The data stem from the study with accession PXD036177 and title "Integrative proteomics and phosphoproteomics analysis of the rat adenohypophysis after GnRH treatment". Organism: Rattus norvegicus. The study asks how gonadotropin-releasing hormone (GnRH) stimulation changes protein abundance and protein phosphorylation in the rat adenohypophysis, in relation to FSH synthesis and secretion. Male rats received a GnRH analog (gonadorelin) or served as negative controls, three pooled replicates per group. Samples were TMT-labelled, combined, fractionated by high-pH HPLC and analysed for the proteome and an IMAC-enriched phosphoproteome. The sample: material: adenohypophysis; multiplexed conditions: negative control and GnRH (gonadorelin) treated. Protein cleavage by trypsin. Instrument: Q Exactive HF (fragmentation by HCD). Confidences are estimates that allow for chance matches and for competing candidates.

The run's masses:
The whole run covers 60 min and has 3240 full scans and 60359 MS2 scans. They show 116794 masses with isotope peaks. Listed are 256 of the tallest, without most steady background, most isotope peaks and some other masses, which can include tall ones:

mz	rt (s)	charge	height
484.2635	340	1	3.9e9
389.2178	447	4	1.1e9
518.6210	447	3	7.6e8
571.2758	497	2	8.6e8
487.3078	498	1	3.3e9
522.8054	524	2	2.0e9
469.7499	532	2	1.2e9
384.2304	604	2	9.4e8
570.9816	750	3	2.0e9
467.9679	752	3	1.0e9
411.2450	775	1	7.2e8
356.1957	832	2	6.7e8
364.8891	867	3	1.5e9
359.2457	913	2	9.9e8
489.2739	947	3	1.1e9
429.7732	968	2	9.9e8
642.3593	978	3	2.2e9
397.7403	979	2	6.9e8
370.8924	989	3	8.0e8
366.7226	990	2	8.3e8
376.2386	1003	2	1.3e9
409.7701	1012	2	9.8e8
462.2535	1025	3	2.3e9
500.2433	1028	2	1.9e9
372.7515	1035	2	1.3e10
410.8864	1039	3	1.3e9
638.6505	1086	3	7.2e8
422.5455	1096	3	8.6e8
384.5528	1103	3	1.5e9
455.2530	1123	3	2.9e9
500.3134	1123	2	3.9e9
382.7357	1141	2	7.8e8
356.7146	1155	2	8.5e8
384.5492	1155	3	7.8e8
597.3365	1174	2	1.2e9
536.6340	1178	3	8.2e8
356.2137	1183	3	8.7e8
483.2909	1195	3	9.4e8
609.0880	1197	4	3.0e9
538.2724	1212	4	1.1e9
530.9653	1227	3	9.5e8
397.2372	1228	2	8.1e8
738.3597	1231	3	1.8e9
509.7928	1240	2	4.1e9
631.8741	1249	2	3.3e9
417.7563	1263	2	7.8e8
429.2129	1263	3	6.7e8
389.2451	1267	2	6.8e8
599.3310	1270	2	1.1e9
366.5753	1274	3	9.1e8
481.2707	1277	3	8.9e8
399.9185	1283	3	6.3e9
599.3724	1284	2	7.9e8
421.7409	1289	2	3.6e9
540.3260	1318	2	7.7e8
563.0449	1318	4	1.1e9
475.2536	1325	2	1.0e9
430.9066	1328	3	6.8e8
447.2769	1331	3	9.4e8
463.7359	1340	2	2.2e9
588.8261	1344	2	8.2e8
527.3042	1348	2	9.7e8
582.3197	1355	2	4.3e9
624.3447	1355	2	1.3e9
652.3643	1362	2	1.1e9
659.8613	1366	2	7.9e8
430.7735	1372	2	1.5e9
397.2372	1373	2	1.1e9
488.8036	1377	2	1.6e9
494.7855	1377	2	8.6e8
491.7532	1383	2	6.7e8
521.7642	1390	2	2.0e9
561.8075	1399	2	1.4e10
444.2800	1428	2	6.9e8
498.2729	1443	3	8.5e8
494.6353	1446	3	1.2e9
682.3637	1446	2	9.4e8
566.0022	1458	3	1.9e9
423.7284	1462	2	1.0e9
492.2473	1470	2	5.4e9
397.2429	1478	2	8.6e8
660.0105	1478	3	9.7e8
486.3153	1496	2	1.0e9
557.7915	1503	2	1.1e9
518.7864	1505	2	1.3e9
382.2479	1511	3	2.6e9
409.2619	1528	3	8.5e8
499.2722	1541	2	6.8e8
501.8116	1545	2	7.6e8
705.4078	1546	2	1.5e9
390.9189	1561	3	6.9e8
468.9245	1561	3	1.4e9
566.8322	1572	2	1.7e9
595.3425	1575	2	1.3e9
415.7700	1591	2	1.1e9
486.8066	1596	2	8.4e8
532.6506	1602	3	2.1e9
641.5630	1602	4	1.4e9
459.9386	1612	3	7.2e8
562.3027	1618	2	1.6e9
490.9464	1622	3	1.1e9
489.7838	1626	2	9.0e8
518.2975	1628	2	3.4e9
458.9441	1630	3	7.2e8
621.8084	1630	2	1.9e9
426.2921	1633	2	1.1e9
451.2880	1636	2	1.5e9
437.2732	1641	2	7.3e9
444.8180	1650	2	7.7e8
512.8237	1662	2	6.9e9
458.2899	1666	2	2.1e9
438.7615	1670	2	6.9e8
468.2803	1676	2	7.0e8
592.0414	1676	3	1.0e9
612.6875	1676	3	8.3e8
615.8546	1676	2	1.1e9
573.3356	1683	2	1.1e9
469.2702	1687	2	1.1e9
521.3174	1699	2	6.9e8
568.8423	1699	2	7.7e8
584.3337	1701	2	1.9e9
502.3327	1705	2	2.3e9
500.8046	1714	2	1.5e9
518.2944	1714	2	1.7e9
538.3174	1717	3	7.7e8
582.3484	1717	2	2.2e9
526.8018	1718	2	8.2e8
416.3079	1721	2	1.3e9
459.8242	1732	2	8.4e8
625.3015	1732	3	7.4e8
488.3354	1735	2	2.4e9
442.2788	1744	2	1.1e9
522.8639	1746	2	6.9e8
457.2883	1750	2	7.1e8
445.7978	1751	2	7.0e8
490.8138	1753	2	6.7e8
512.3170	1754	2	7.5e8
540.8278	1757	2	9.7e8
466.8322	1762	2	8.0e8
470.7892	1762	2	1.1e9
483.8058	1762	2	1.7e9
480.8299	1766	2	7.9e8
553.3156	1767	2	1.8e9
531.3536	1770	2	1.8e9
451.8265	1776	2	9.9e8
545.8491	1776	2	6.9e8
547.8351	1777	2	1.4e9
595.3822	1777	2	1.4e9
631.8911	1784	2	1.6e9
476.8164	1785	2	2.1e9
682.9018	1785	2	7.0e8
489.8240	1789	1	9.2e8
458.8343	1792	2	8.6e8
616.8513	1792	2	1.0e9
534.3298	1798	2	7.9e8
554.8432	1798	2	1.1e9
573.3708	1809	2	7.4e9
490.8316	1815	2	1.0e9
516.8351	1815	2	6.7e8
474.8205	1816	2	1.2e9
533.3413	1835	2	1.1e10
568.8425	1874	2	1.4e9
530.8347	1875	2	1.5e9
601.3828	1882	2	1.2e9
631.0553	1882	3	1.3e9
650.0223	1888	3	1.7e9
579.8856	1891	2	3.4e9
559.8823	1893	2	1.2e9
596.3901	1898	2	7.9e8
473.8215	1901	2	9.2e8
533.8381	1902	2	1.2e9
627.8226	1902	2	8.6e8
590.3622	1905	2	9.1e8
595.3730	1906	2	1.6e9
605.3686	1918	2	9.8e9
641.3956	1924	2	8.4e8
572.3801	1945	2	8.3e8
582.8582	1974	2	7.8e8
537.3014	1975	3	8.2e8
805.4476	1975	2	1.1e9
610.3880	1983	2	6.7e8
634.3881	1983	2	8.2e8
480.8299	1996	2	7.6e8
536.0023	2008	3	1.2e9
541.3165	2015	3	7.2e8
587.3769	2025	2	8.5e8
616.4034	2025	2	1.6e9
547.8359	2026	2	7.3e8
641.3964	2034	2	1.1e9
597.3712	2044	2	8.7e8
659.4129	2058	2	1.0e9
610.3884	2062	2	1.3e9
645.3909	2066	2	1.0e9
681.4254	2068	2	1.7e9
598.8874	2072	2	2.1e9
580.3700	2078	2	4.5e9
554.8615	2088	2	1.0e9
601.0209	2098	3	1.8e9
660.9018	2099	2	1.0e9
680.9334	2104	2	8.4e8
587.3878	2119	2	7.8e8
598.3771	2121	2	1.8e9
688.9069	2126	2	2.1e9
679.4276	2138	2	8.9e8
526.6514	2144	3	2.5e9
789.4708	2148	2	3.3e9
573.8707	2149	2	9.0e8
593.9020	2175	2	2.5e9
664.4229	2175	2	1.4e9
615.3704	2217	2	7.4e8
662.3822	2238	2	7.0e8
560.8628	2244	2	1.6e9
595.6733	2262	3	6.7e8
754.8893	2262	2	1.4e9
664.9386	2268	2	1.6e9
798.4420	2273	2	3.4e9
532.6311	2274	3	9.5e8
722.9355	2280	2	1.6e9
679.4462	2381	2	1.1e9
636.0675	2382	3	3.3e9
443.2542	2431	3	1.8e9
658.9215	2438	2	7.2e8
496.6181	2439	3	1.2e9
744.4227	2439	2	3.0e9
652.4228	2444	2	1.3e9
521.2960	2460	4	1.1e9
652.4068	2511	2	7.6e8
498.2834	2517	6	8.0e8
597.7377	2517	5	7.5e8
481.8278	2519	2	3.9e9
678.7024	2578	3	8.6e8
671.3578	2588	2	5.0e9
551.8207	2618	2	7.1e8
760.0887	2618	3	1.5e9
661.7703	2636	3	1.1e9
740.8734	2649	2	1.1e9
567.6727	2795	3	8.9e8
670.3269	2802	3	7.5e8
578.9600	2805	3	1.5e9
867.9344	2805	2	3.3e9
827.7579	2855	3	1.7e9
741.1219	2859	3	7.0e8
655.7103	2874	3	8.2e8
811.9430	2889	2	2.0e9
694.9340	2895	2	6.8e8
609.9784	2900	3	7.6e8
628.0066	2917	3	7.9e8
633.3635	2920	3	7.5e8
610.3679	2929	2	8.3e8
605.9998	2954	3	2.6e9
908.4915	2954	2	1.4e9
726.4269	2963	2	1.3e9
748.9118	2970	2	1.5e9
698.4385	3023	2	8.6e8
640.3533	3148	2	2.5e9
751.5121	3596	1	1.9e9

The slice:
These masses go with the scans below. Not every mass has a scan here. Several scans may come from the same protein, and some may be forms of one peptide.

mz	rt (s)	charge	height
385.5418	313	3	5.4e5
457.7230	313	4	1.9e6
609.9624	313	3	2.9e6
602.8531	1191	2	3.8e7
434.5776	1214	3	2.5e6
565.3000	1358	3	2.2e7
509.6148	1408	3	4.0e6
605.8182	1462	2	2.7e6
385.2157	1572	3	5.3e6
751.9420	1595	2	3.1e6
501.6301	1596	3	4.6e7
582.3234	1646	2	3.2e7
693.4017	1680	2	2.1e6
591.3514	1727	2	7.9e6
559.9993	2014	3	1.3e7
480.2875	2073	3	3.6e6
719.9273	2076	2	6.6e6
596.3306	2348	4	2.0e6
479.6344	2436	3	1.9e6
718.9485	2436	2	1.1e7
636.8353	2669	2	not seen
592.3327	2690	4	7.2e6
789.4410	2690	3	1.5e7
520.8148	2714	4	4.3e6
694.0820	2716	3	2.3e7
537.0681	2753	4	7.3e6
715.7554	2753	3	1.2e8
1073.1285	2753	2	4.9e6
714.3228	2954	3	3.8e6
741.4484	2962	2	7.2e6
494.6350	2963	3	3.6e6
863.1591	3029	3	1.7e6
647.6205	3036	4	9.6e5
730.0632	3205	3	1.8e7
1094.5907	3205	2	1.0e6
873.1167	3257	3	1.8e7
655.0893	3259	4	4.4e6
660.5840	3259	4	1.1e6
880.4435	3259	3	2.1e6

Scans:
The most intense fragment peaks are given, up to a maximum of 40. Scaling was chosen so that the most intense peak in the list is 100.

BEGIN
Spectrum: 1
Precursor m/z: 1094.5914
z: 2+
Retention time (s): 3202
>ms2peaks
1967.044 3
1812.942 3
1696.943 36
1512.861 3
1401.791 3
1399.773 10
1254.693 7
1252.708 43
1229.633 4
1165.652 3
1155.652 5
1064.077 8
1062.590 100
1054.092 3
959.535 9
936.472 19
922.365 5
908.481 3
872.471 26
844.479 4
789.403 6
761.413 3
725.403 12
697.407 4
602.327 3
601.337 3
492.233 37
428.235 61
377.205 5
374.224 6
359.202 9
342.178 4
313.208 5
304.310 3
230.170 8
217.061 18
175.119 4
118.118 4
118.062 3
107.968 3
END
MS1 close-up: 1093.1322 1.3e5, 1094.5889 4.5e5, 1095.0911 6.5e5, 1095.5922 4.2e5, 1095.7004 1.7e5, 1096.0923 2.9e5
Suggested sequence: (tmt)-M(ox)DPSLFPPVPLFSGVPSR, probability 0.99
Interpreted peaks: 175.119 y1, 230.170 cleaved tag, 342.178 y3-17, 359.202 y3, 377.205 b1, 428.235 b2-64, 492.233 b2, 601.337 PLFSGV internal, 602.327 y6, 725.403 b5-64, 789.403 b5, 872.471 b6-64, 908.481 a6, 936.472 b6, 959.535 y9, 1062.590 precursor-64^2, 1155.652 y11, 1165.652 b9-64, 1252.708 y12, 1399.773 y13, 1512.861 y14, 1696.943 y16

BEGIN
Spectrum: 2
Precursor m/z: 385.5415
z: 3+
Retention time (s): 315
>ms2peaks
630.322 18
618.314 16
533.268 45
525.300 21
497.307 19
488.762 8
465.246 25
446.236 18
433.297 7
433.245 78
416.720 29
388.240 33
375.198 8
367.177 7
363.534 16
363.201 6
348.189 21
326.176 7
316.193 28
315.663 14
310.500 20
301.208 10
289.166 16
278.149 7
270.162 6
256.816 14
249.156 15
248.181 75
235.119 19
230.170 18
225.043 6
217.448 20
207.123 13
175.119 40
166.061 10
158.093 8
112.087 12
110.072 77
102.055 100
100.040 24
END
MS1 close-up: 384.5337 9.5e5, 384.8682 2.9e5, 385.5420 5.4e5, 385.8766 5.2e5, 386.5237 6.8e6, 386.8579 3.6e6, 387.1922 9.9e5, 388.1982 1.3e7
Suggested sequence: (tmt)-ASHPSAAER, probability 0.99
Interpreted peaks: 102.055 immonium E, 110.072 immonium H, 112.087 immonium R-17, 158.093 y1-17, 175.119 y1, 230.170 cleaved tag, 301.208 b1, 315.663 y6^2, 375.198 y3, 388.240 b2, 446.236 y4, 497.307 a3, 525.300 b3, 533.268 y5, 630.322 y6

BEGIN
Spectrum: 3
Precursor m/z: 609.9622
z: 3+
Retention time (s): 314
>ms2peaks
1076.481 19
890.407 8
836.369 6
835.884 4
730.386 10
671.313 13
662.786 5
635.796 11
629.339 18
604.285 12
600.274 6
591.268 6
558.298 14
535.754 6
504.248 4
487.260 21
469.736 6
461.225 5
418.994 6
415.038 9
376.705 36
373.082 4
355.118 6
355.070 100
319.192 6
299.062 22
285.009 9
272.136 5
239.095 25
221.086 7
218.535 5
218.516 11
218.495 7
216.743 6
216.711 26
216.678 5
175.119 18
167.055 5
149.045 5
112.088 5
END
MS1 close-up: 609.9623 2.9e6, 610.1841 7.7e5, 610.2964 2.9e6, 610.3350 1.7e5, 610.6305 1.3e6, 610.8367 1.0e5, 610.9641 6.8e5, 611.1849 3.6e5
Suggested sequence: (tmt)-RNHDGEC(cam)TAAPTNR, probability 0.99
Interpreted peaks: 112.088 immonium R-17, 175.119 y1, 272.136 y2-17, 319.192 b3^2, 376.705 b4^2, 461.225 b6-17^2, 469.736 b6^2, 487.260 y4, 558.298 y5, 591.268 b8-18^2, 600.274 b8^2, 604.285 precursor-17^3, 629.339 y6, 635.796 b9^2, 671.313 b10^2, 730.386 y7, 890.407 y8, 1076.481 y10

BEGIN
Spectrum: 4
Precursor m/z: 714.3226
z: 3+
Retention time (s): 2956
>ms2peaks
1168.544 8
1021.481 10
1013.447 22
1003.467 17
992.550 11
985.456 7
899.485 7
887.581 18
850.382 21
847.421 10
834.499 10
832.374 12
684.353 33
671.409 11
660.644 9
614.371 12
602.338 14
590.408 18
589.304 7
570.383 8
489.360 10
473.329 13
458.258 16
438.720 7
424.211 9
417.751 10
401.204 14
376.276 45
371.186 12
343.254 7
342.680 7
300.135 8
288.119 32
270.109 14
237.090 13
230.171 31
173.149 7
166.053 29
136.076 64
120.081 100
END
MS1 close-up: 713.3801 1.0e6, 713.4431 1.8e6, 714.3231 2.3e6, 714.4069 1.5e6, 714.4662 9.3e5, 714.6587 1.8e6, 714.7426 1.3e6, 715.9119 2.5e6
Suggested sequence: (tmt)-NNPEYSSFFGVMGASSAM(ox), probability 0.90
Interpreted peaks: 120.081 immonium F, 136.076 immonium Y, 166.053 y1, 230.171 cleaved tag, 237.090 y2, 458.258 b2, 684.353 b4, 847.421 b5, 1003.467 b7-18, 1021.481 b7, 1168.544 b8

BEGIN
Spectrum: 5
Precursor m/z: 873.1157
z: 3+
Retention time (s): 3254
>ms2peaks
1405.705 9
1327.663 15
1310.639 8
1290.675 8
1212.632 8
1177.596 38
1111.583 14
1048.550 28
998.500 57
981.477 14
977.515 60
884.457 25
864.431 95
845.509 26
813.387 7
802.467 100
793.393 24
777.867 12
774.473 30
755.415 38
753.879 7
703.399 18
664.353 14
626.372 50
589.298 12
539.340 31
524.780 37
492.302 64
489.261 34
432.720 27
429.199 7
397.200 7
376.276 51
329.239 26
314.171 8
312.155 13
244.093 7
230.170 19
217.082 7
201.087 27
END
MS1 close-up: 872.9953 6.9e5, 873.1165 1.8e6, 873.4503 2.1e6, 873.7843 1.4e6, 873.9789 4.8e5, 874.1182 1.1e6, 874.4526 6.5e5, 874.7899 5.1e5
Suggested sequence: (tmt)-TAFDEAIAELDTLNEESYK(tmt), probability 0.99
Interpreted peaks: 201.087 EA internal, 217.082 DT internal, 230.170 cleaved tag, 244.093 NE internal, 314.171 EAI internal, 376.276 y1, 429.199 DEAI internal, 539.340 y2, 626.372 y3, 664.353 b4, 755.415 y4, 793.393 b5, 864.431 b6, 884.457 y5, 977.515 b7, 981.477 y6-17, 998.500 y6, 1048.550 b8, 1111.583 y7, 1177.596 b9, 1212.632 y8, 1290.675 b10, 1310.639 y9-17, 1327.663 y9, 1405.705 b11

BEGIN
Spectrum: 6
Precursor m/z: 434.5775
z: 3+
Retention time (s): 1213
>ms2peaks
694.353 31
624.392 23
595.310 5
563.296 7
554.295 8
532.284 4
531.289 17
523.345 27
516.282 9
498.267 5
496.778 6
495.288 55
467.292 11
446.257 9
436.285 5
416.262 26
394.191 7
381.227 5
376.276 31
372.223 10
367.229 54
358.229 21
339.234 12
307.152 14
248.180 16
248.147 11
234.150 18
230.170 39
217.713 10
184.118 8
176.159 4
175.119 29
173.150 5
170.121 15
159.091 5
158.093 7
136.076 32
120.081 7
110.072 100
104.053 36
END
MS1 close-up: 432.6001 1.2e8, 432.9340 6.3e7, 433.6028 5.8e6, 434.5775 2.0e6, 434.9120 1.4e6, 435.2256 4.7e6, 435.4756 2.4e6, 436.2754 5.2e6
Suggested sequence: (tmt)-QHIYDGALR, probability 0.99
Interpreted peaks: 110.072 immonium H, 136.076 immonium Y, 158.093 y1-17, 175.119 y1, 230.170 cleaved tag, 248.147 b2^2, 358.229 b1, 416.262 y4, 467.292 a2, 495.288 b2, 531.289 y5, 694.353 y6

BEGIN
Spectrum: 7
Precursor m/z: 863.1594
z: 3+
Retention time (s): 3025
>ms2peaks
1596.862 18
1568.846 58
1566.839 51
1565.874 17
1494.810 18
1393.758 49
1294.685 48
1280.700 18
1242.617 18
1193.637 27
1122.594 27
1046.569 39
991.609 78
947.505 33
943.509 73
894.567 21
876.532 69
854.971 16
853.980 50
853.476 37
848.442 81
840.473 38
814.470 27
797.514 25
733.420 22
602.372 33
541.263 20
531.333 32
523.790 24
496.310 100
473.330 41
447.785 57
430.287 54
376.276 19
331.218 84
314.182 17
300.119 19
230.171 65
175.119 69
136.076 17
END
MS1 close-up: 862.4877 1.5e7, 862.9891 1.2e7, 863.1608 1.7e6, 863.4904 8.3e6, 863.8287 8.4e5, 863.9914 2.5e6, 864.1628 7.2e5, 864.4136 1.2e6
Suggested sequence: (tmt)-EIWGVEPSDLQIPPPNLPK(tmt), probability 0.90
Interpreted peaks: 230.171 cleaved tag, 300.119 PSD internal, 331.218 a1, 376.276 y1, 447.785 y6^2, 473.330 y2, 496.310 y7^2, 541.263 PSDLQ internal, 797.514 y5, 814.470 b5, 894.567 y6, 943.509 b6, 991.609 y7, 1242.617 b9, 1568.846 a12, 1596.862 b12

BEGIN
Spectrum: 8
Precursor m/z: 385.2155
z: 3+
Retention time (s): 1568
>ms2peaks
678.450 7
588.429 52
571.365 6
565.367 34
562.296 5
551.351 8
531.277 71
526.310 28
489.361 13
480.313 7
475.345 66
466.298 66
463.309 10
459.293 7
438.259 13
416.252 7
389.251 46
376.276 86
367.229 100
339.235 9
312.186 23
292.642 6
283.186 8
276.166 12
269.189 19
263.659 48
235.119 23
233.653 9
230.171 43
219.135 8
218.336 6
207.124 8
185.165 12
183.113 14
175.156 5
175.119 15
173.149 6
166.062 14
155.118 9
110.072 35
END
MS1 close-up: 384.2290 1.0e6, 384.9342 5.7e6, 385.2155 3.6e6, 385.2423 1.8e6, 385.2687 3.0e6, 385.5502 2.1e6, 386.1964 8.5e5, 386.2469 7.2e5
Suggested sequence: (tmt)-WDPHLTR, probability 0.99
Interpreted peaks: 110.072 immonium H, 175.119 y1, 230.171 cleaved tag, 263.659 y4^2, 276.166 y2, 312.186 y5^2, 389.251 y3, 416.252 b1, 526.310 y4, 531.277 b2

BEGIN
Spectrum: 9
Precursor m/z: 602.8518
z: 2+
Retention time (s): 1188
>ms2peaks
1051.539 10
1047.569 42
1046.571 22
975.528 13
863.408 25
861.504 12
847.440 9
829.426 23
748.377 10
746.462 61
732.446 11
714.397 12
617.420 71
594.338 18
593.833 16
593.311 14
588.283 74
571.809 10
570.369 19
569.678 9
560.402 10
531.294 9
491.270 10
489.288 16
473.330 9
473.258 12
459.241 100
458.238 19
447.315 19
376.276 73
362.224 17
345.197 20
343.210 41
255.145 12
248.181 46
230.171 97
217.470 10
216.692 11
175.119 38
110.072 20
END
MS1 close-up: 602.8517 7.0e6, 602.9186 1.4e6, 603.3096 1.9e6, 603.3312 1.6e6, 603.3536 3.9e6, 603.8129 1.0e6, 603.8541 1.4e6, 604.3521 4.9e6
Suggested sequence: (tmt)-DQN(deam)GLAK(tmt), probability 0.99
Interpreted peaks: 230.171 cleaved tag, 345.197 b1, 376.276 y1, 447.315 y2, 473.258 b2, 560.402 y3, 588.283 b3, 594.338 precursor-17^2, 617.420 y4, 732.446 y5, 829.426 b6

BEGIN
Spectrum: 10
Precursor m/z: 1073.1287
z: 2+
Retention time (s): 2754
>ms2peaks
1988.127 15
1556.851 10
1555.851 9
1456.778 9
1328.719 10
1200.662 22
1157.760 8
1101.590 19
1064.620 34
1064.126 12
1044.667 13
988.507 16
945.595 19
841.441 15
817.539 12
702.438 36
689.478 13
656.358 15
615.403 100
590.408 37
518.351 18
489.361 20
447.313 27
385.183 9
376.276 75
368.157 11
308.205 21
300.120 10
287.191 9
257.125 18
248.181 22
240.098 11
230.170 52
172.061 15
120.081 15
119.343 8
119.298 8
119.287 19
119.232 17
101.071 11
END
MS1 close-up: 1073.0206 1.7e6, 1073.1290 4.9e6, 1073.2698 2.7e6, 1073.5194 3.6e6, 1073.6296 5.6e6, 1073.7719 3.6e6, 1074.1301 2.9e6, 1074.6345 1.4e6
Suggested sequence: (tmt)-GPSGQGQFLVQQVTLK(tmt), probability 0.99
Interpreted peaks: 101.071 immonium Q, 120.081 immonium F, 230.170 cleaved tag, 257.125 QQ internal, 287.191 b1, 376.276 y1, 489.361 y2, 590.408 y3, 656.358 b5, 689.478 y4, 817.539 y5, 841.441 b7, 945.595 y6, 988.507 b8, 1044.667 y7, 1064.126 precursor-18^2, 1064.620 precursor-17^2, 1101.590 b9, 1157.760 y8, 1200.662 b10, 1328.719 b11, 1456.778 b12, 1555.851 b13, 1556.851 b13 13C

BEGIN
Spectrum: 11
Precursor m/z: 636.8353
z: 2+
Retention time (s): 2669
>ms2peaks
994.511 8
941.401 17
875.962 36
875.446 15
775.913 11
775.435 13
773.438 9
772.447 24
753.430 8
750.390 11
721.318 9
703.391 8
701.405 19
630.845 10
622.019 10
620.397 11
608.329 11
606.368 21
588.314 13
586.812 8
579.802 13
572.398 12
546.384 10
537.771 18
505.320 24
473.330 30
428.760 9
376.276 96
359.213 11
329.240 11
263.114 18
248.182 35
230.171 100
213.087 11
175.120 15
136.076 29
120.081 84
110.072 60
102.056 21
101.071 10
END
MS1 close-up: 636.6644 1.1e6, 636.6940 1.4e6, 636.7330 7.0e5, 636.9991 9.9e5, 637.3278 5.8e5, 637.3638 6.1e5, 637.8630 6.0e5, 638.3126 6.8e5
Suggested sequence: no reliable match

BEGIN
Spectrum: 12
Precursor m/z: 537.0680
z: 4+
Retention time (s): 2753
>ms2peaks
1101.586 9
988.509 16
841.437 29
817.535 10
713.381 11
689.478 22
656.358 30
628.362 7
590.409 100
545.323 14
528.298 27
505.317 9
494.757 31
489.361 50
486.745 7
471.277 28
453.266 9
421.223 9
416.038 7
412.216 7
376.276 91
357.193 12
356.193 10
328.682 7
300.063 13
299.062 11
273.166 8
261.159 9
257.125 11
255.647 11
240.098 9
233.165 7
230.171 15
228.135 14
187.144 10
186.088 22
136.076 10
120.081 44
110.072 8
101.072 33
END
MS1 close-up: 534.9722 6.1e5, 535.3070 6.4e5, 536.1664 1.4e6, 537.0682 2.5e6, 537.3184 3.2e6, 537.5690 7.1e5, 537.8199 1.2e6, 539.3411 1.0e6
Same neutral mass as scan 10, in a different charge state and at about the same time. Shared peaks include scan 10's b7, b8, b9, y1, y2, y3, y4 and y5.
Suggested sequence: (tmt)-GPSGQGQFLVQQVTLK(tmt), probability 0.99
Interpreted peaks: 101.072 immonium Q, 120.081 immonium F, 186.088 GQ internal, 228.135 VQ internal, 230.171 cleaved tag, 233.165 FL-28 internal, 257.125 QQ internal, 261.159 FL internal, 356.193 VQQ internal, 376.276 y1, 453.266 b3-18, 471.277 b3, 489.361 y2, 528.298 b4, 590.409 y3, 628.362 a5, 656.358 b5, 689.478 y4, 713.381 b6, 817.535 y5, 841.437 b7, 988.509 b8, 1101.586 b9

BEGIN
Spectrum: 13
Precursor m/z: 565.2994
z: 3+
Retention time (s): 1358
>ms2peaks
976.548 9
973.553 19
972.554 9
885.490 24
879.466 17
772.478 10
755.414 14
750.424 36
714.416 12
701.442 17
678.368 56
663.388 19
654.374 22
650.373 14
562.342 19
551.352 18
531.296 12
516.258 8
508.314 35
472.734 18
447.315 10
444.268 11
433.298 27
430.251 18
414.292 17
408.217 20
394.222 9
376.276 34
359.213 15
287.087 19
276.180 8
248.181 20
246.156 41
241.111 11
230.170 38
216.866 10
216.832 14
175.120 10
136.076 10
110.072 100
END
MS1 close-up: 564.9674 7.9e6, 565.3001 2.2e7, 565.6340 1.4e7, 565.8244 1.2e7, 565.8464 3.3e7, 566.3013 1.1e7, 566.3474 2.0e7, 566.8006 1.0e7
Suggested sequence: (tmt)-VDSFHESTEGK(tmt), probability 0.99
Interpreted peaks: 110.072 immonium H, 230.170 cleaved tag, 376.276 y1, 408.217 b5^2, 433.298 y2, 444.268 b2, 472.734 b6^2, 516.258 b7^2, 531.296 b3, 562.342 y3, 650.373 a4, 663.388 y4, 678.368 b4, 750.424 y5, 879.466 y6

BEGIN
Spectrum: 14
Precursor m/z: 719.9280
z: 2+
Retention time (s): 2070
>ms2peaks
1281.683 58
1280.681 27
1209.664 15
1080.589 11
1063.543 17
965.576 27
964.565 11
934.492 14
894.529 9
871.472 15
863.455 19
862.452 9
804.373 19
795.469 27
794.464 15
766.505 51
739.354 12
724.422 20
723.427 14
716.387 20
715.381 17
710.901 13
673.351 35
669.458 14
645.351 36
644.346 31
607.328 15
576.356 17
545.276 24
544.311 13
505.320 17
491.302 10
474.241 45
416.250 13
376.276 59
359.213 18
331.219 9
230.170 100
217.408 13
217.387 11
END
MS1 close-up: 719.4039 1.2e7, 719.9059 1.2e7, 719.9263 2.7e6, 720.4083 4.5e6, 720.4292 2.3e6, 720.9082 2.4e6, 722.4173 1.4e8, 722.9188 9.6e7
Suggested sequence: (tmt)-WQEPPPVK(tmt), probability 0.99
Interpreted peaks: 230.170 cleaved tag, 376.276 y1, 416.250 b1, 544.311 b2, 645.351 a3, 669.458 y4, 673.351 b3, 766.505 y5
Likely co-fragmented peptide: (tmt)-EDAVAFAEK(tmt) [z=2] - 474.241 b2, 505.320 y2, 545.276 b3, 576.356 y3, 644.346 b4, 715.381 b5, 723.427 y4, 794.464 y5, 862.452 b6, 964.565 y7

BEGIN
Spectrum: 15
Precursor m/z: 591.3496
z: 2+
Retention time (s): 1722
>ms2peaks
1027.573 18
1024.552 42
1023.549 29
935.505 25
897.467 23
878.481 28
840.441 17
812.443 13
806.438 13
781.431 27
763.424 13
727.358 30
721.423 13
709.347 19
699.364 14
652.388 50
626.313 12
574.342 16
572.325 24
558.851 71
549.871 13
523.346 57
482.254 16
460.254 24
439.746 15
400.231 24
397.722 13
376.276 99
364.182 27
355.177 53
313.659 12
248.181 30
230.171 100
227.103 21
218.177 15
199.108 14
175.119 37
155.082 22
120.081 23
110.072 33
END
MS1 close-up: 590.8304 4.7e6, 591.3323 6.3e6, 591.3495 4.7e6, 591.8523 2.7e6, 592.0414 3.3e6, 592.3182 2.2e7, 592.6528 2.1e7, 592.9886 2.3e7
Suggested sequence: (tmt)-FGVASDK(tmt), probability 0.40; alternatively (tmt)-GVGESFK(tmt), probability 0.05
Interpreted peaks (best match): 120.081 immonium F, 230.171 cleaved tag, 376.276 y1, 806.438 b6

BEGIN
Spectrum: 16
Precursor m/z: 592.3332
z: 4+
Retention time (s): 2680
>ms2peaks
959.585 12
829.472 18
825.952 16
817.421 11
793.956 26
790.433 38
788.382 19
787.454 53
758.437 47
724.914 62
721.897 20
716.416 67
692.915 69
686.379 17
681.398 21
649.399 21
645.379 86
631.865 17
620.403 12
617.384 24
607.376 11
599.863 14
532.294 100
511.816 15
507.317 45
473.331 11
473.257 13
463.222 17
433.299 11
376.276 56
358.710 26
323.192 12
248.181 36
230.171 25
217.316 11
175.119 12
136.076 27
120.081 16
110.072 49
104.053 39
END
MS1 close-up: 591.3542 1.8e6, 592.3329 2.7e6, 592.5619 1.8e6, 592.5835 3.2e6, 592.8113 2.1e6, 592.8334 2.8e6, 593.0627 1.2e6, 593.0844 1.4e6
Suggested sequence: (tmt)-SGTGIAAMSVM(ox)RPELIMK(tmt), probability 0.99
Interpreted peaks: 104.053 immonium M, 230.171 cleaved tag, 376.276 y1, 507.317 y2, 532.294 b4, 599.863 y8-64^2, 617.384 a5, 620.403 y3, 631.865 y8^2, 645.379 b5, 649.399 y9-64^2, 681.398 y9^2, 692.915 y10-64^2, 716.416 b6, 724.914 y10^2, 758.437 y11-64^2, 787.454 b7, 790.433 y11^2, 793.956 y12-64^2, 817.421 b14^2, 825.952 y12^2, 959.585 y6

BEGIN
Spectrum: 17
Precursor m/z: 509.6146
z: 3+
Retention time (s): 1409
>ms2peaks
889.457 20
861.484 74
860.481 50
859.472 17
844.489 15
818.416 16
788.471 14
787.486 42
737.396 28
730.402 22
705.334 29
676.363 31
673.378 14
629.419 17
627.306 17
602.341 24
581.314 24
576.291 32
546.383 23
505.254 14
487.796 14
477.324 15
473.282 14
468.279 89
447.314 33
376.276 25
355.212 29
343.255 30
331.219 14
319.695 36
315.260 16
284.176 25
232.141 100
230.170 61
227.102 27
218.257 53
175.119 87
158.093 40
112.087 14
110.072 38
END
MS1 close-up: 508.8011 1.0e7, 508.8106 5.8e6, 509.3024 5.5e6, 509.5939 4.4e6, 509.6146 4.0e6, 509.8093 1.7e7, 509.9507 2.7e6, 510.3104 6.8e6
Suggested sequence: (tmt)-THVAALEAC(cam)AVR, probability 0.99
Interpreted peaks: 110.072 immonium H, 112.087 immonium R-17, 158.093 y1-17, 175.119 y1, 230.170 cleaved tag, 284.176 b3^2, 319.695 b4^2, 331.219 b1, 355.212 b5^2, 468.279 b2, 505.254 y4, 576.291 y5, 705.334 y6, 818.416 y7, 889.457 y8

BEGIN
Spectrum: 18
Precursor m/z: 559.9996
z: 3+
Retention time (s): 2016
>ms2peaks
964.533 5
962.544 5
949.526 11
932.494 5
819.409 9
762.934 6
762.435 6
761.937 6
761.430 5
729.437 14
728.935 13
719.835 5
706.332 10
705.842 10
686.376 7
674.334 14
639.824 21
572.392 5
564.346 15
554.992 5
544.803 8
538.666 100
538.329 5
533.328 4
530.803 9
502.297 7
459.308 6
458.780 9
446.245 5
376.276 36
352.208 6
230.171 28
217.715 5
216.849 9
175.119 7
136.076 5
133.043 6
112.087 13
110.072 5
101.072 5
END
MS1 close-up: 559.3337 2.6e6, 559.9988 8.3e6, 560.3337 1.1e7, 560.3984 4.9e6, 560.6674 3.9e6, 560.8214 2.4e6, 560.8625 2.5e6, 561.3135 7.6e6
Suggested sequence: (tmt)-SVMRPELIM(ox)K(tmt), probability 0.40; alternatively (tmt)-SVMRP(ox)ELIMK(tmt), probability 0.05
Interpreted peaks (best match): 112.087 immonium R-17, 230.171 cleaved tag, 352.208 b4^2, 376.276 y1, 538.666 precursor-64^3, 686.376 b4-17

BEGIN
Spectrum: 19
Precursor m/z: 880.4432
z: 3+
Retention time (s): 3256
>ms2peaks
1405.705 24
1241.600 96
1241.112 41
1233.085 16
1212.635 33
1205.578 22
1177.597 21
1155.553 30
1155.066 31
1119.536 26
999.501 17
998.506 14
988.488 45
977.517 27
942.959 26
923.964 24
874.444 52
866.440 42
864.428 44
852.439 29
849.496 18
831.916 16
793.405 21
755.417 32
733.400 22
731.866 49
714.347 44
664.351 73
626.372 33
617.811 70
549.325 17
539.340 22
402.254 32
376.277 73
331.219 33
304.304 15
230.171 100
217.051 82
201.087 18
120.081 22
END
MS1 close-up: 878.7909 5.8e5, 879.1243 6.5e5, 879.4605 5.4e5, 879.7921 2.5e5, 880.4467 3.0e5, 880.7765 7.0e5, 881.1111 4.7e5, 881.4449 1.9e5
Against scan 5, the neutral mass is about 21.98 Da heavier. Shared peaks include scan 5's b7, b9, y1, y2, y3, y4, y6 and y8.
Suggested sequence: (tmt)-TAFDEAIAELDTLNEESYK(tmt), carrying a sodium ion in place of a proton (+21.982 Da) at an undetermined site, probability 0.90
Interpreted peaks: 120.081 immonium F, 201.087 EA internal, 230.171 cleaved tag, 331.219 b1, 376.277 y1, 402.254 b2, 539.340 y2, 549.325 b3, 626.372 y3, 664.351 b4, 731.866 y10^2, 755.417 y4, 793.405 b5, 831.916 y12^2, 864.428 b6, 866.440 y5-18, 874.444 precursor-18^3, 923.964 y14^2, 977.517 b7, 988.488 y15^2, 998.506 y6, 999.501 y6 13C, 1119.536 y17^2, 1155.066 y18^2, 1177.597 b9, 1212.635 y8

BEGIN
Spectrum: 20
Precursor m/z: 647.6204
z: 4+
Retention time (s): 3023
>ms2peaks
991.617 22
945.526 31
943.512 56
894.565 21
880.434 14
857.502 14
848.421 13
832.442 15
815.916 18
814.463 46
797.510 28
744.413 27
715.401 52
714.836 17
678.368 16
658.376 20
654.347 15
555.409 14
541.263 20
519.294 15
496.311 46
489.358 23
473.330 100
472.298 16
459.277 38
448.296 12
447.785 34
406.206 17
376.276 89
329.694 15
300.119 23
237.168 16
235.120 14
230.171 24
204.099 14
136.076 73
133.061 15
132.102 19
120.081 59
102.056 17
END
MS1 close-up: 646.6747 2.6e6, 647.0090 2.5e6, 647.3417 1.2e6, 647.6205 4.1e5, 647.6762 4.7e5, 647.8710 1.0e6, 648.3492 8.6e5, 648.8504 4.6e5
Same neutral mass as scan 7, at another charge and at about the same time. The peaks in common include scan 7's b6, y1, y2, y5, y6, y6^2, y7 and y7^2.
Suggested sequence: (tmt)-EIWGVEPSDLQIPPPNLPK(tmt), probability 0.99
Interpreted peaks: 102.056 immonium E, 230.171 cleaved tag, 237.168 y2^2, 300.119 PSD internal, 376.276 y1, 406.206 PPPN internal, 447.785 y6^2, 472.298 b2, 473.330 y2, 496.311 y7^2, 519.294 PPPNL internal, 541.263 PSDLQ internal, 654.347 PSDLQI internal, 658.376 b3, 715.401 b4, 797.510 y5, 814.463 b5, 894.565 y6, 943.512 b6, 991.617 y7

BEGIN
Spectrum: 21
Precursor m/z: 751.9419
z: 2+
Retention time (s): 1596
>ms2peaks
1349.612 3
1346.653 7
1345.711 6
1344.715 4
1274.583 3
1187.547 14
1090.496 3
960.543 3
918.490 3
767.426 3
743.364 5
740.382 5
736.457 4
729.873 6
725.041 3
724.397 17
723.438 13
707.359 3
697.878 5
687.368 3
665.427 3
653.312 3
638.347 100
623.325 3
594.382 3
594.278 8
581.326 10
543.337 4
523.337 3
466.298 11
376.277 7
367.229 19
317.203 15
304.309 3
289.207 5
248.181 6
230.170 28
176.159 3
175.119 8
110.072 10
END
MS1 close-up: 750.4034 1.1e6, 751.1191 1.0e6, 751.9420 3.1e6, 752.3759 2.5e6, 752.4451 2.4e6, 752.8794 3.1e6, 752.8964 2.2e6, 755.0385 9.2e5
Suggested sequence: (tmt)-ALESHAAAFK(tmt), probability 0.90
Interpreted peaks: 110.072 immonium H, 230.170 cleaved tag, 376.277 y1, 523.337 y2, 543.337 b3, 594.382 y3, 665.427 y4, 736.457 y5, 767.426 b5, 960.543 y7

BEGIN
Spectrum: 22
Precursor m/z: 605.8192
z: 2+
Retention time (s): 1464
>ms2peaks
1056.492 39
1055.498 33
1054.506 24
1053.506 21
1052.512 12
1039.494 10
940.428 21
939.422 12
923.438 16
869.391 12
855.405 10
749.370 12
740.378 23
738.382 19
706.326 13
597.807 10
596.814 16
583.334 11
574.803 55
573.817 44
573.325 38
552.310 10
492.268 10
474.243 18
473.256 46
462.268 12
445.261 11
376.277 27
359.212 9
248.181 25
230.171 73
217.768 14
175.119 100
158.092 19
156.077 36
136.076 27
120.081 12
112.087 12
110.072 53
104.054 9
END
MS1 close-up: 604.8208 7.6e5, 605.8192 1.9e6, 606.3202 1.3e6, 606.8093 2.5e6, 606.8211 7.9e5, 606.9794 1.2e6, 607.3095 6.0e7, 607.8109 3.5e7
Suggested sequence: (tmt)-QDFESSIR, probability 0.99
Interpreted peaks: 112.087 immonium R-17, 120.081 immonium F, 158.092 y1-17, 175.119 y1, 230.171 cleaved tag, 445.261 a2, 462.268 y4, 473.256 b2, 596.814 precursor-18^2, 738.382 y6, 749.370 b4, 923.438 b6

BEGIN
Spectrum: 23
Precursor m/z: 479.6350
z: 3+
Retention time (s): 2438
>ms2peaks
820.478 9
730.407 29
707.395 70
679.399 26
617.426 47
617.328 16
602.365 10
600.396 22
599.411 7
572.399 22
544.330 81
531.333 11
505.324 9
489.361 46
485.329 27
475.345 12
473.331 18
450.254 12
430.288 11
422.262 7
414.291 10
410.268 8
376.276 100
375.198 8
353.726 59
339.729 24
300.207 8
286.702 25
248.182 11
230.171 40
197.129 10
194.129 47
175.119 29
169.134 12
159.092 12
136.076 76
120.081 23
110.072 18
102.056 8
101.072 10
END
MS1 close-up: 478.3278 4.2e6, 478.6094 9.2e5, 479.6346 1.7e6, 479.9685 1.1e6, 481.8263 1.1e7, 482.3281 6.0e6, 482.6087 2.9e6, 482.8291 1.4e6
Suggested sequence: (tmt)-TVNYIQLK(tmt), probability 0.99
Interpreted peaks: 101.072 immonium Q, 136.076 immonium Y, 230.171 cleaved tag, 376.276 y1, 430.288 b2, 489.361 y2, 544.330 b3, 599.411 y3-18, 600.396 y3-17, 679.399 a4, 707.395 b4, 820.478 b5

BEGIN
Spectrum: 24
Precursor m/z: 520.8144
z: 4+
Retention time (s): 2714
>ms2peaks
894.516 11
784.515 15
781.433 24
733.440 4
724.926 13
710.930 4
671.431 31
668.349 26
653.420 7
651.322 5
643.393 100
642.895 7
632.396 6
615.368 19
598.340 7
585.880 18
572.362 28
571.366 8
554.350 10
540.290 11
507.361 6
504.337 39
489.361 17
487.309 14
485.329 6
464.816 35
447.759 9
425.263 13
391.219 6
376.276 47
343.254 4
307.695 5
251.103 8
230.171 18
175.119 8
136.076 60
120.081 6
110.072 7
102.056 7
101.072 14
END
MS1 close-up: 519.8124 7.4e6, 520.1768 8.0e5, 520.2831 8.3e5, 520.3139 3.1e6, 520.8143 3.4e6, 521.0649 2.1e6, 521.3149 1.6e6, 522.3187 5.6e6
Suggested sequence: (tmt)-ILDK(tmt)LEDYQQK(tmt), probability 0.99
Interpreted peaks: 101.072 immonium Q, 102.056 immonium E, 136.076 immonium Y, 230.171 cleaved tag, 343.254 b1, 376.276 y1, 464.816 b4^2, 487.309 y2-17, 504.337 y2, 571.366 b3, 585.880 b6^2, 615.368 y3-17, 632.396 y3, 643.393 b7^2, 724.926 b8^2

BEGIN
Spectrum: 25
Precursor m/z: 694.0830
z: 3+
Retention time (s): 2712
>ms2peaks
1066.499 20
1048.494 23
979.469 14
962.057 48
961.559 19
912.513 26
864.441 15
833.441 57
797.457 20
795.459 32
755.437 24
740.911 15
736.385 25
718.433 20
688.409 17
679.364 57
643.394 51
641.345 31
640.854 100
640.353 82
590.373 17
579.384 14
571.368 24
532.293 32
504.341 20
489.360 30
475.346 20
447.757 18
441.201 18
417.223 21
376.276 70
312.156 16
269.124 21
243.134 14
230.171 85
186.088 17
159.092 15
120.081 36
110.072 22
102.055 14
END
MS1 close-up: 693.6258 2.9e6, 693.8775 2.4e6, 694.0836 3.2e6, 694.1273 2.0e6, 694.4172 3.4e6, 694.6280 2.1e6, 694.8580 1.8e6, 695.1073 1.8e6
The same neutral mass as scan 24, at another charge and at about the same time. Shared peaks include scan 24's b3, b7^2, y1 and y2.
Suggested sequence: (tmt)-ILDK(tmt)LEDYQQK(tmt), probability 0.90
Interpreted peaks: 102.055 immonium E, 230.171 cleaved tag, 376.276 y1, 504.341 y2, 571.368 b3, 643.394 b7^2, 688.409 precursor-17^3, 755.437 y8^2, 795.459 y4

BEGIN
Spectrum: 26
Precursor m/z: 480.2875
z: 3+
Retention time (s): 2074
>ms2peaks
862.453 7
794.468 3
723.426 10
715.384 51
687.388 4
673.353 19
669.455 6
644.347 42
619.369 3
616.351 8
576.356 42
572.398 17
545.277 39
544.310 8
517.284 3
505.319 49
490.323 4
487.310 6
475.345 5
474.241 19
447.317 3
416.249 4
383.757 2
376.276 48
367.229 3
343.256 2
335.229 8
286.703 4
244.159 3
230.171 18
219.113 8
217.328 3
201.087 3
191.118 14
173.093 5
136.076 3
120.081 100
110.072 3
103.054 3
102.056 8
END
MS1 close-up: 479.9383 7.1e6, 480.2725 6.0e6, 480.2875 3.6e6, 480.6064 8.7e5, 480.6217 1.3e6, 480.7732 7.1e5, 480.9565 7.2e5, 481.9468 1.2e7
Same neutral mass as scan 14, in a different charge state and at about the same time. The peaks in common include that scan's b1, b2, b3, y1 and y4.
Suggested sequence: (tmt)-WQEPPPVK(tmt), probability 0.99
Interpreted peaks: 102.056 immonium E, 230.171 cleaved tag, 286.703 y3^2, 335.229 y4^2, 376.276 y1, 383.757 y5^2, 416.249 b1, 475.345 y2, 544.310 b2, 572.398 y3, 669.455 y4, 673.353 b3
Likely co-fragmented peptide: (tmt)-EDAVAFAEK(tmt) [z=3] - 474.241 b2, 505.319 y2, 545.277 b3, 576.356 y3, 644.347 b4, 715.384 b5, 723.426 y4, 862.453 b6

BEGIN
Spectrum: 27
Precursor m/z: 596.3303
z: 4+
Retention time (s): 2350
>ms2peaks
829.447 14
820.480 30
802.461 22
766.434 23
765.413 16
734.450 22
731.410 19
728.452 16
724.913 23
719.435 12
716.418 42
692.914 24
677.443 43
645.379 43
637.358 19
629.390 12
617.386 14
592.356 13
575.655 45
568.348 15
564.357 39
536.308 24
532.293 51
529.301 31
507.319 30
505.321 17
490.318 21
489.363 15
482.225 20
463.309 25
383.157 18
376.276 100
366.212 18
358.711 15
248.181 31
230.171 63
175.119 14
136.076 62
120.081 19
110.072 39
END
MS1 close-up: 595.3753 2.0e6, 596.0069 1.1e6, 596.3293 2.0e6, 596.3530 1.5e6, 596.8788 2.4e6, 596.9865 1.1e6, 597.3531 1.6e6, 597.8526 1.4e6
Against scan 16, this peptide measures about 15.99 Da heavier. Shared peaks include scan 16's b4, b5, b6, y1, y2 and y10^2.
Suggested sequence: (tmt)-SGTGIAAM(ox)SVM(ox)RPELIMK(tmt), probability 0.80; alternatively (tmt)-SGTGIAAM(ox)SVMRPELIM(ox)K(tmt), probability 0.10
Interpreted peaks (best match): 230.171 cleaved tag, 376.276 y1, 507.319 y2, 532.293 b4, 617.386 a5, 645.379 b5, 692.914 y10-64^2, 716.418 b6, 724.913 y10^2

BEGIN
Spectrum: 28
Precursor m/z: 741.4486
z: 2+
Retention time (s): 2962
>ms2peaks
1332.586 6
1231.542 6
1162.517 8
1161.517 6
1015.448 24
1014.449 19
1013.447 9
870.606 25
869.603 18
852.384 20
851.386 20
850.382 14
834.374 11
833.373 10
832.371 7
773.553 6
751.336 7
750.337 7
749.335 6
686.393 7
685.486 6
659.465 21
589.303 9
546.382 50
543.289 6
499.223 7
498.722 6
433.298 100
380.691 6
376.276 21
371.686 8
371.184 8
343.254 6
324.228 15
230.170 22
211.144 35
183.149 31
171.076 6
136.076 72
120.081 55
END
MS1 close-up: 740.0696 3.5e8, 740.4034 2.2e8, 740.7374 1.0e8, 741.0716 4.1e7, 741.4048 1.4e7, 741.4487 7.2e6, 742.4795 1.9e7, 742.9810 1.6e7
Suggested sequence: (tmt)-LLQLLEPSSPR, probability 0.45
Interpreted peaks: 230.170 cleaved tag, 343.254 b1, 543.289 y5

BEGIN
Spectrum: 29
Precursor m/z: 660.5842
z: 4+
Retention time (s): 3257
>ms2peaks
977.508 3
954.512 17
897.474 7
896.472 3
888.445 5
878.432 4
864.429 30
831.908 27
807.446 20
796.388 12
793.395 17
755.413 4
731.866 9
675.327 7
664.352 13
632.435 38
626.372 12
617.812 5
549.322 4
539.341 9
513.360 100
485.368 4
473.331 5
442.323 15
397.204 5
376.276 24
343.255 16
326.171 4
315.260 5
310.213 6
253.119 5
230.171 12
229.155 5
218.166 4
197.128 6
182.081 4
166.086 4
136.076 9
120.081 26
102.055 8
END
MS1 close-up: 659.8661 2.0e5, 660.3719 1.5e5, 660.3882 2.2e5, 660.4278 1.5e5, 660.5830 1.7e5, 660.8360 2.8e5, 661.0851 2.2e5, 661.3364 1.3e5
Same neutral mass as scan 19, in a different charge state and at about the same time. Recurring here: scan 19's b6, b7, y1, y2, y3, y4, y10^2 and y12^2.
Suggested sequence: (tmt)-TAFDEAIAELDTLNEESYK(tmt), carrying a sodium ion in place of a proton (+21.982 Da) at an undetermined site, probability 0.90
Interpreted peaks: 102.055 immonium E, 120.081 immonium F, 136.076 immonium Y, 230.171 cleaved tag, 376.276 y1, 539.341 y2, 549.322 b3, 626.372 y3, 664.352 b4, 675.327 y9^2, 731.866 y10^2, 755.413 y4, 793.395 b5, 796.388 y11^2, 831.908 y12^2, 864.429 b6, 888.445 y13^2, 977.508 b7

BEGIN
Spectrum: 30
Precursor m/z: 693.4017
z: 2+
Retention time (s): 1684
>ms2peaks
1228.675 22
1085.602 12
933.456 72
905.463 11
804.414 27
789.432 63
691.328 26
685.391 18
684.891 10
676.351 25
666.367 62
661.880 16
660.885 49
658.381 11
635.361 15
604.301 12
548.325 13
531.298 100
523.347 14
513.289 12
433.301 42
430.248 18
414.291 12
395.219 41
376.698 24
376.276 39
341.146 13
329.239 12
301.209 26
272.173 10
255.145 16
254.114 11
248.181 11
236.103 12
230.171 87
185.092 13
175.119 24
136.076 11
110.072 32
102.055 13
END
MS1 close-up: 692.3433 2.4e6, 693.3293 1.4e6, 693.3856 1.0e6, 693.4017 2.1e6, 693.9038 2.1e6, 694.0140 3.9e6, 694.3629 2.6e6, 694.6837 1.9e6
Suggested sequence: (tmt)-ALTGEATLQPR, probability 0.90
Interpreted peaks: 102.055 immonium E, 175.119 y1, 230.171 cleaved tag, 255.145 y2-17, 272.173 y2, 301.209 b1, 414.291 b2, 684.891 precursor-17^2, 685.391 y6, 1085.602 y10

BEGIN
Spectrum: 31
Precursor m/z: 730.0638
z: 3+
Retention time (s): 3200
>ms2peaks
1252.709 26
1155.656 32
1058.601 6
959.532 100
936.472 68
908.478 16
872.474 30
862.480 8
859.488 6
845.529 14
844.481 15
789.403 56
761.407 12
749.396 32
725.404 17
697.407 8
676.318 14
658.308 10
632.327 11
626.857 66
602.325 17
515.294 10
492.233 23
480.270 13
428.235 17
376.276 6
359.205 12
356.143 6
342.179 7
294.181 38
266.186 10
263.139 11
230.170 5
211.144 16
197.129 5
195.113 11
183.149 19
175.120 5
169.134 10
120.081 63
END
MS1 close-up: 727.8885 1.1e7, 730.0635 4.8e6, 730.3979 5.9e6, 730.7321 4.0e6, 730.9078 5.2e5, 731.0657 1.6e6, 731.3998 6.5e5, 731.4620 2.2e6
Same neutral mass as scan 1, in a different charge state and at about the same time. The peaks in common include that scan's b5, b6, y1, y3, y6, y9, y11 and y12.
Suggested sequence: (tmt)-M(ox)DPSLFPPVPLFSGVPSR, probability 0.99
Interpreted peaks: 120.081 immonium F, 169.134 PV-28 internal, 175.120 y1, 183.149 PL-28 internal, 195.113 PP internal, 197.129 PV internal, 211.144 PL internal, 230.170 cleaved tag, 294.181 PPV internal, 342.179 y3-17, 359.205 y3, 428.235 b2-64, 480.270 y9^2, 492.233 b2, 515.294 y5, 602.325 y6, 626.857 y12^2, 658.308 b4-18, 676.318 b4, 725.404 b5-64, 749.396 y7, 761.407 a5, 789.403 b5, 862.480 y8, 872.474 b6-64, 908.478 a6, 936.472 b6, 959.532 y9, 1058.601 y10, 1155.656 y11, 1252.709 y12

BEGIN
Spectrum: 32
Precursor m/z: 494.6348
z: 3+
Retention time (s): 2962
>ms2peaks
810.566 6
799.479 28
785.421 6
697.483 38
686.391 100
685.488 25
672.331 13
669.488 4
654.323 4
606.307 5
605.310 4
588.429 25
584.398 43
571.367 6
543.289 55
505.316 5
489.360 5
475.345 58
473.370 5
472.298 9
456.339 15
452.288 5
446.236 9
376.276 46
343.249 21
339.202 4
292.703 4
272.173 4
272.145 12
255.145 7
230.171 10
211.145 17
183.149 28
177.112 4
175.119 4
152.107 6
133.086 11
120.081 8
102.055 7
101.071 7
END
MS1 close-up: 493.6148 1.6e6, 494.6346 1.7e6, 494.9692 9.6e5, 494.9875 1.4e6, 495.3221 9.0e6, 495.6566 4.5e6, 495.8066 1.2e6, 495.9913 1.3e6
Suggested sequence: (tmt)-LLQLLEPSSPR, probability 0.99
Interpreted peaks: 101.071 immonium Q, 102.055 immonium E, 175.119 y1, 230.171 cleaved tag, 255.145 y2-17, 272.145 y5^2, 272.173 y2, 446.236 y4, 456.339 b2, 543.289 y5, 584.398 b3, 654.323 y6-18, 669.488 a4, 672.331 y6, 697.483 b4, 785.421 y7, 810.566 b5

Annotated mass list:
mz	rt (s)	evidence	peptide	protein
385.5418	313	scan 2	(tmt)-ASHPSAAER	Mogs
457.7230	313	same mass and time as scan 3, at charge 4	(tmt)-RNHDGEC(cam)TAAPTNR	Nup160
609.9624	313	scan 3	(tmt)-RNHDGEC(cam)TAAPTNR	Nup160
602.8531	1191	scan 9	(tmt)-DQN(deam)GLAK(tmt)	Hnrnpa0
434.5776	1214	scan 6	(tmt)-QHIYDGALR	Mogs
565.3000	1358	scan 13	(tmt)-VDSFHESTEGK(tmt)	Prpf31
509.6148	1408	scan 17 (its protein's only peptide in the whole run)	(tmt)-THVAALEAC(cam)AVR	Lipt2 (rests on one peptide)
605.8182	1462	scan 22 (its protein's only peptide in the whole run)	(tmt)-QDFESSIR	Helb (rests on one peptide)
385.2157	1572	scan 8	(tmt)-WDPHLTR	Mogs
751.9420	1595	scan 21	(tmt)-ALESHAAAFK(tmt)	Mogs
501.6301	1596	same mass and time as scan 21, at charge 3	(tmt)-ALESHAAAFK(tmt)	Mogs
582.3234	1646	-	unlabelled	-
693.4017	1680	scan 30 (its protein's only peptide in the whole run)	(tmt)-ALTGEATLQPR	Gtpbp6 (rests on one peptide)
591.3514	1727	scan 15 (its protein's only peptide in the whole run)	(tmt)-FGVASDK(tmt) (only a guess)	Pcm1, if the peptide is right (rests on one peptide)
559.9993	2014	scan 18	(tmt)-SVMRPELIM(ox)K(tmt) (only a guess)	Atp6v0c, if the peptide is right
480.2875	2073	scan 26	(tmt)-WQEPPPVK(tmt)	Prpf31
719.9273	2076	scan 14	(tmt)-WQEPPPVK(tmt)	Prpf31
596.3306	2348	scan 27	(tmt)-SGTGIAAM(ox)SVM(ox)RPELIMK(tmt) (site uncertain)	Atp6v0c
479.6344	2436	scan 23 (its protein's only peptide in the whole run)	(tmt)-TVNYIQLK(tmt)	Protein tyrosine kinase 9-like (A6-related protein) (Predicted), isoform CRA_a (A6I2Q0) (rests on one peptide)
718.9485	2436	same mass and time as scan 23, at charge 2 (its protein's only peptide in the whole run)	(tmt)-TVNYIQLK(tmt)	Protein tyrosine kinase 9-like (A6-related protein) (Predicted), isoform CRA_a (A6I2Q0) (rests on one peptide)
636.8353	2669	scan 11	unlabelled	-
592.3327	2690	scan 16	(tmt)-SGTGIAAMSVM(ox)RPELIMK(tmt)	Atp6v0c
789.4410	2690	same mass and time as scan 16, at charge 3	(tmt)-SGTGIAAMSVM(ox)RPELIMK(tmt)	Atp6v0c
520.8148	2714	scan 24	(tmt)-ILDK(tmt)LEDYQQK(tmt)	Nup160
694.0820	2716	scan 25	(tmt)-ILDK(tmt)LEDYQQK(tmt)	Nup160
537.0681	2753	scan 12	(tmt)-GPSGQGQFLVQQVTLK(tmt)	Mogs
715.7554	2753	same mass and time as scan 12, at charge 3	(tmt)-GPSGQGQFLVQQVTLK(tmt)	Mogs
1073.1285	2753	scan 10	(tmt)-GPSGQGQFLVQQVTLK(tmt)	Mogs
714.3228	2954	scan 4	(tmt)-NNPEYSSFFGVMGASSAM(ox)	Atp6v0c
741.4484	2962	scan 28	(tmt)-LLQLLEPSSPR (only a guess)	Mogs, if the peptide is right
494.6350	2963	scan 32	(tmt)-LLQLLEPSSPR	Mogs
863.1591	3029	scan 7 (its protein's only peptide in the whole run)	(tmt)-EIWGVEPSDLQIPPPNLPK(tmt)	Pygb (rests on one peptide)
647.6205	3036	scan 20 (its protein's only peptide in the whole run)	(tmt)-EIWGVEPSDLQIPPPNLPK(tmt)	Pygb (rests on one peptide)
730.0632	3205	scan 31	(tmt)-M(ox)DPSLFPPVPLFSGVPSR	Mogs
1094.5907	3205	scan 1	(tmt)-M(ox)DPSLFPPVPLFSGVPSR	Mogs
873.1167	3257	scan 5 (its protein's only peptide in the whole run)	(tmt)-TAFDEAIAELDTLNEESYK(tmt)	Ywhab (rests on one peptide)
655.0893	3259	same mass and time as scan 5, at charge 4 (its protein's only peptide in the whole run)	(tmt)-TAFDEAIAELDTLNEESYK(tmt)	Ywhab (rests on one peptide)
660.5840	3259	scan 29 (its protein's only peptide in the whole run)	(tmt)-TAFDEAIAELDTLNEESYK(tmt) with a sodium ion in place of a proton (+21.982 Da); the site is not settled	Ywhab (rests on one peptide)
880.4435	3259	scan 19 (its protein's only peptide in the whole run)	(tmt)-TAFDEAIAELDTLNEESYK(tmt) plus a sodium ion in place of a proton (+21.982 Da), site not determined	Ywhab (rests on one peptide)

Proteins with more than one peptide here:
- Scans 1, 2, 6, 8, 10, 12, 21, 31 and 32: 7 peptides of Mannosyl-oligosaccharide glucosidase (Mogs, O88941). These scans cover residues 158-166, 309-324, 357-366, 421-438, 459-465, 585-593 and 695-705 of its 834 residues. Scan 28 may belong here too.
- Scans 3, 24 and 25: 2 peptides of Nucleoporin 160 (Nup160, D3ZBL6). These scans cover residues 1130-1143 and 1382-1392 of its 1406 residues.
- Scans 4, 16 and 27: 2 peptides of V-type proton ATPase 16 kDa proteolipid subunit c (Atp6v0c, P63081). These scans cover residues 6-23 and 37-54 of its 155 residues. Scan 18 may belong here too.
- Scans 13, 14 and 26: 2 peptides of U4/U6 small nuclear ribonucleoprotein Prp31 (Prpf31, A6KS26). These scans cover residues 305-315 and 331-338 of its 499 residues.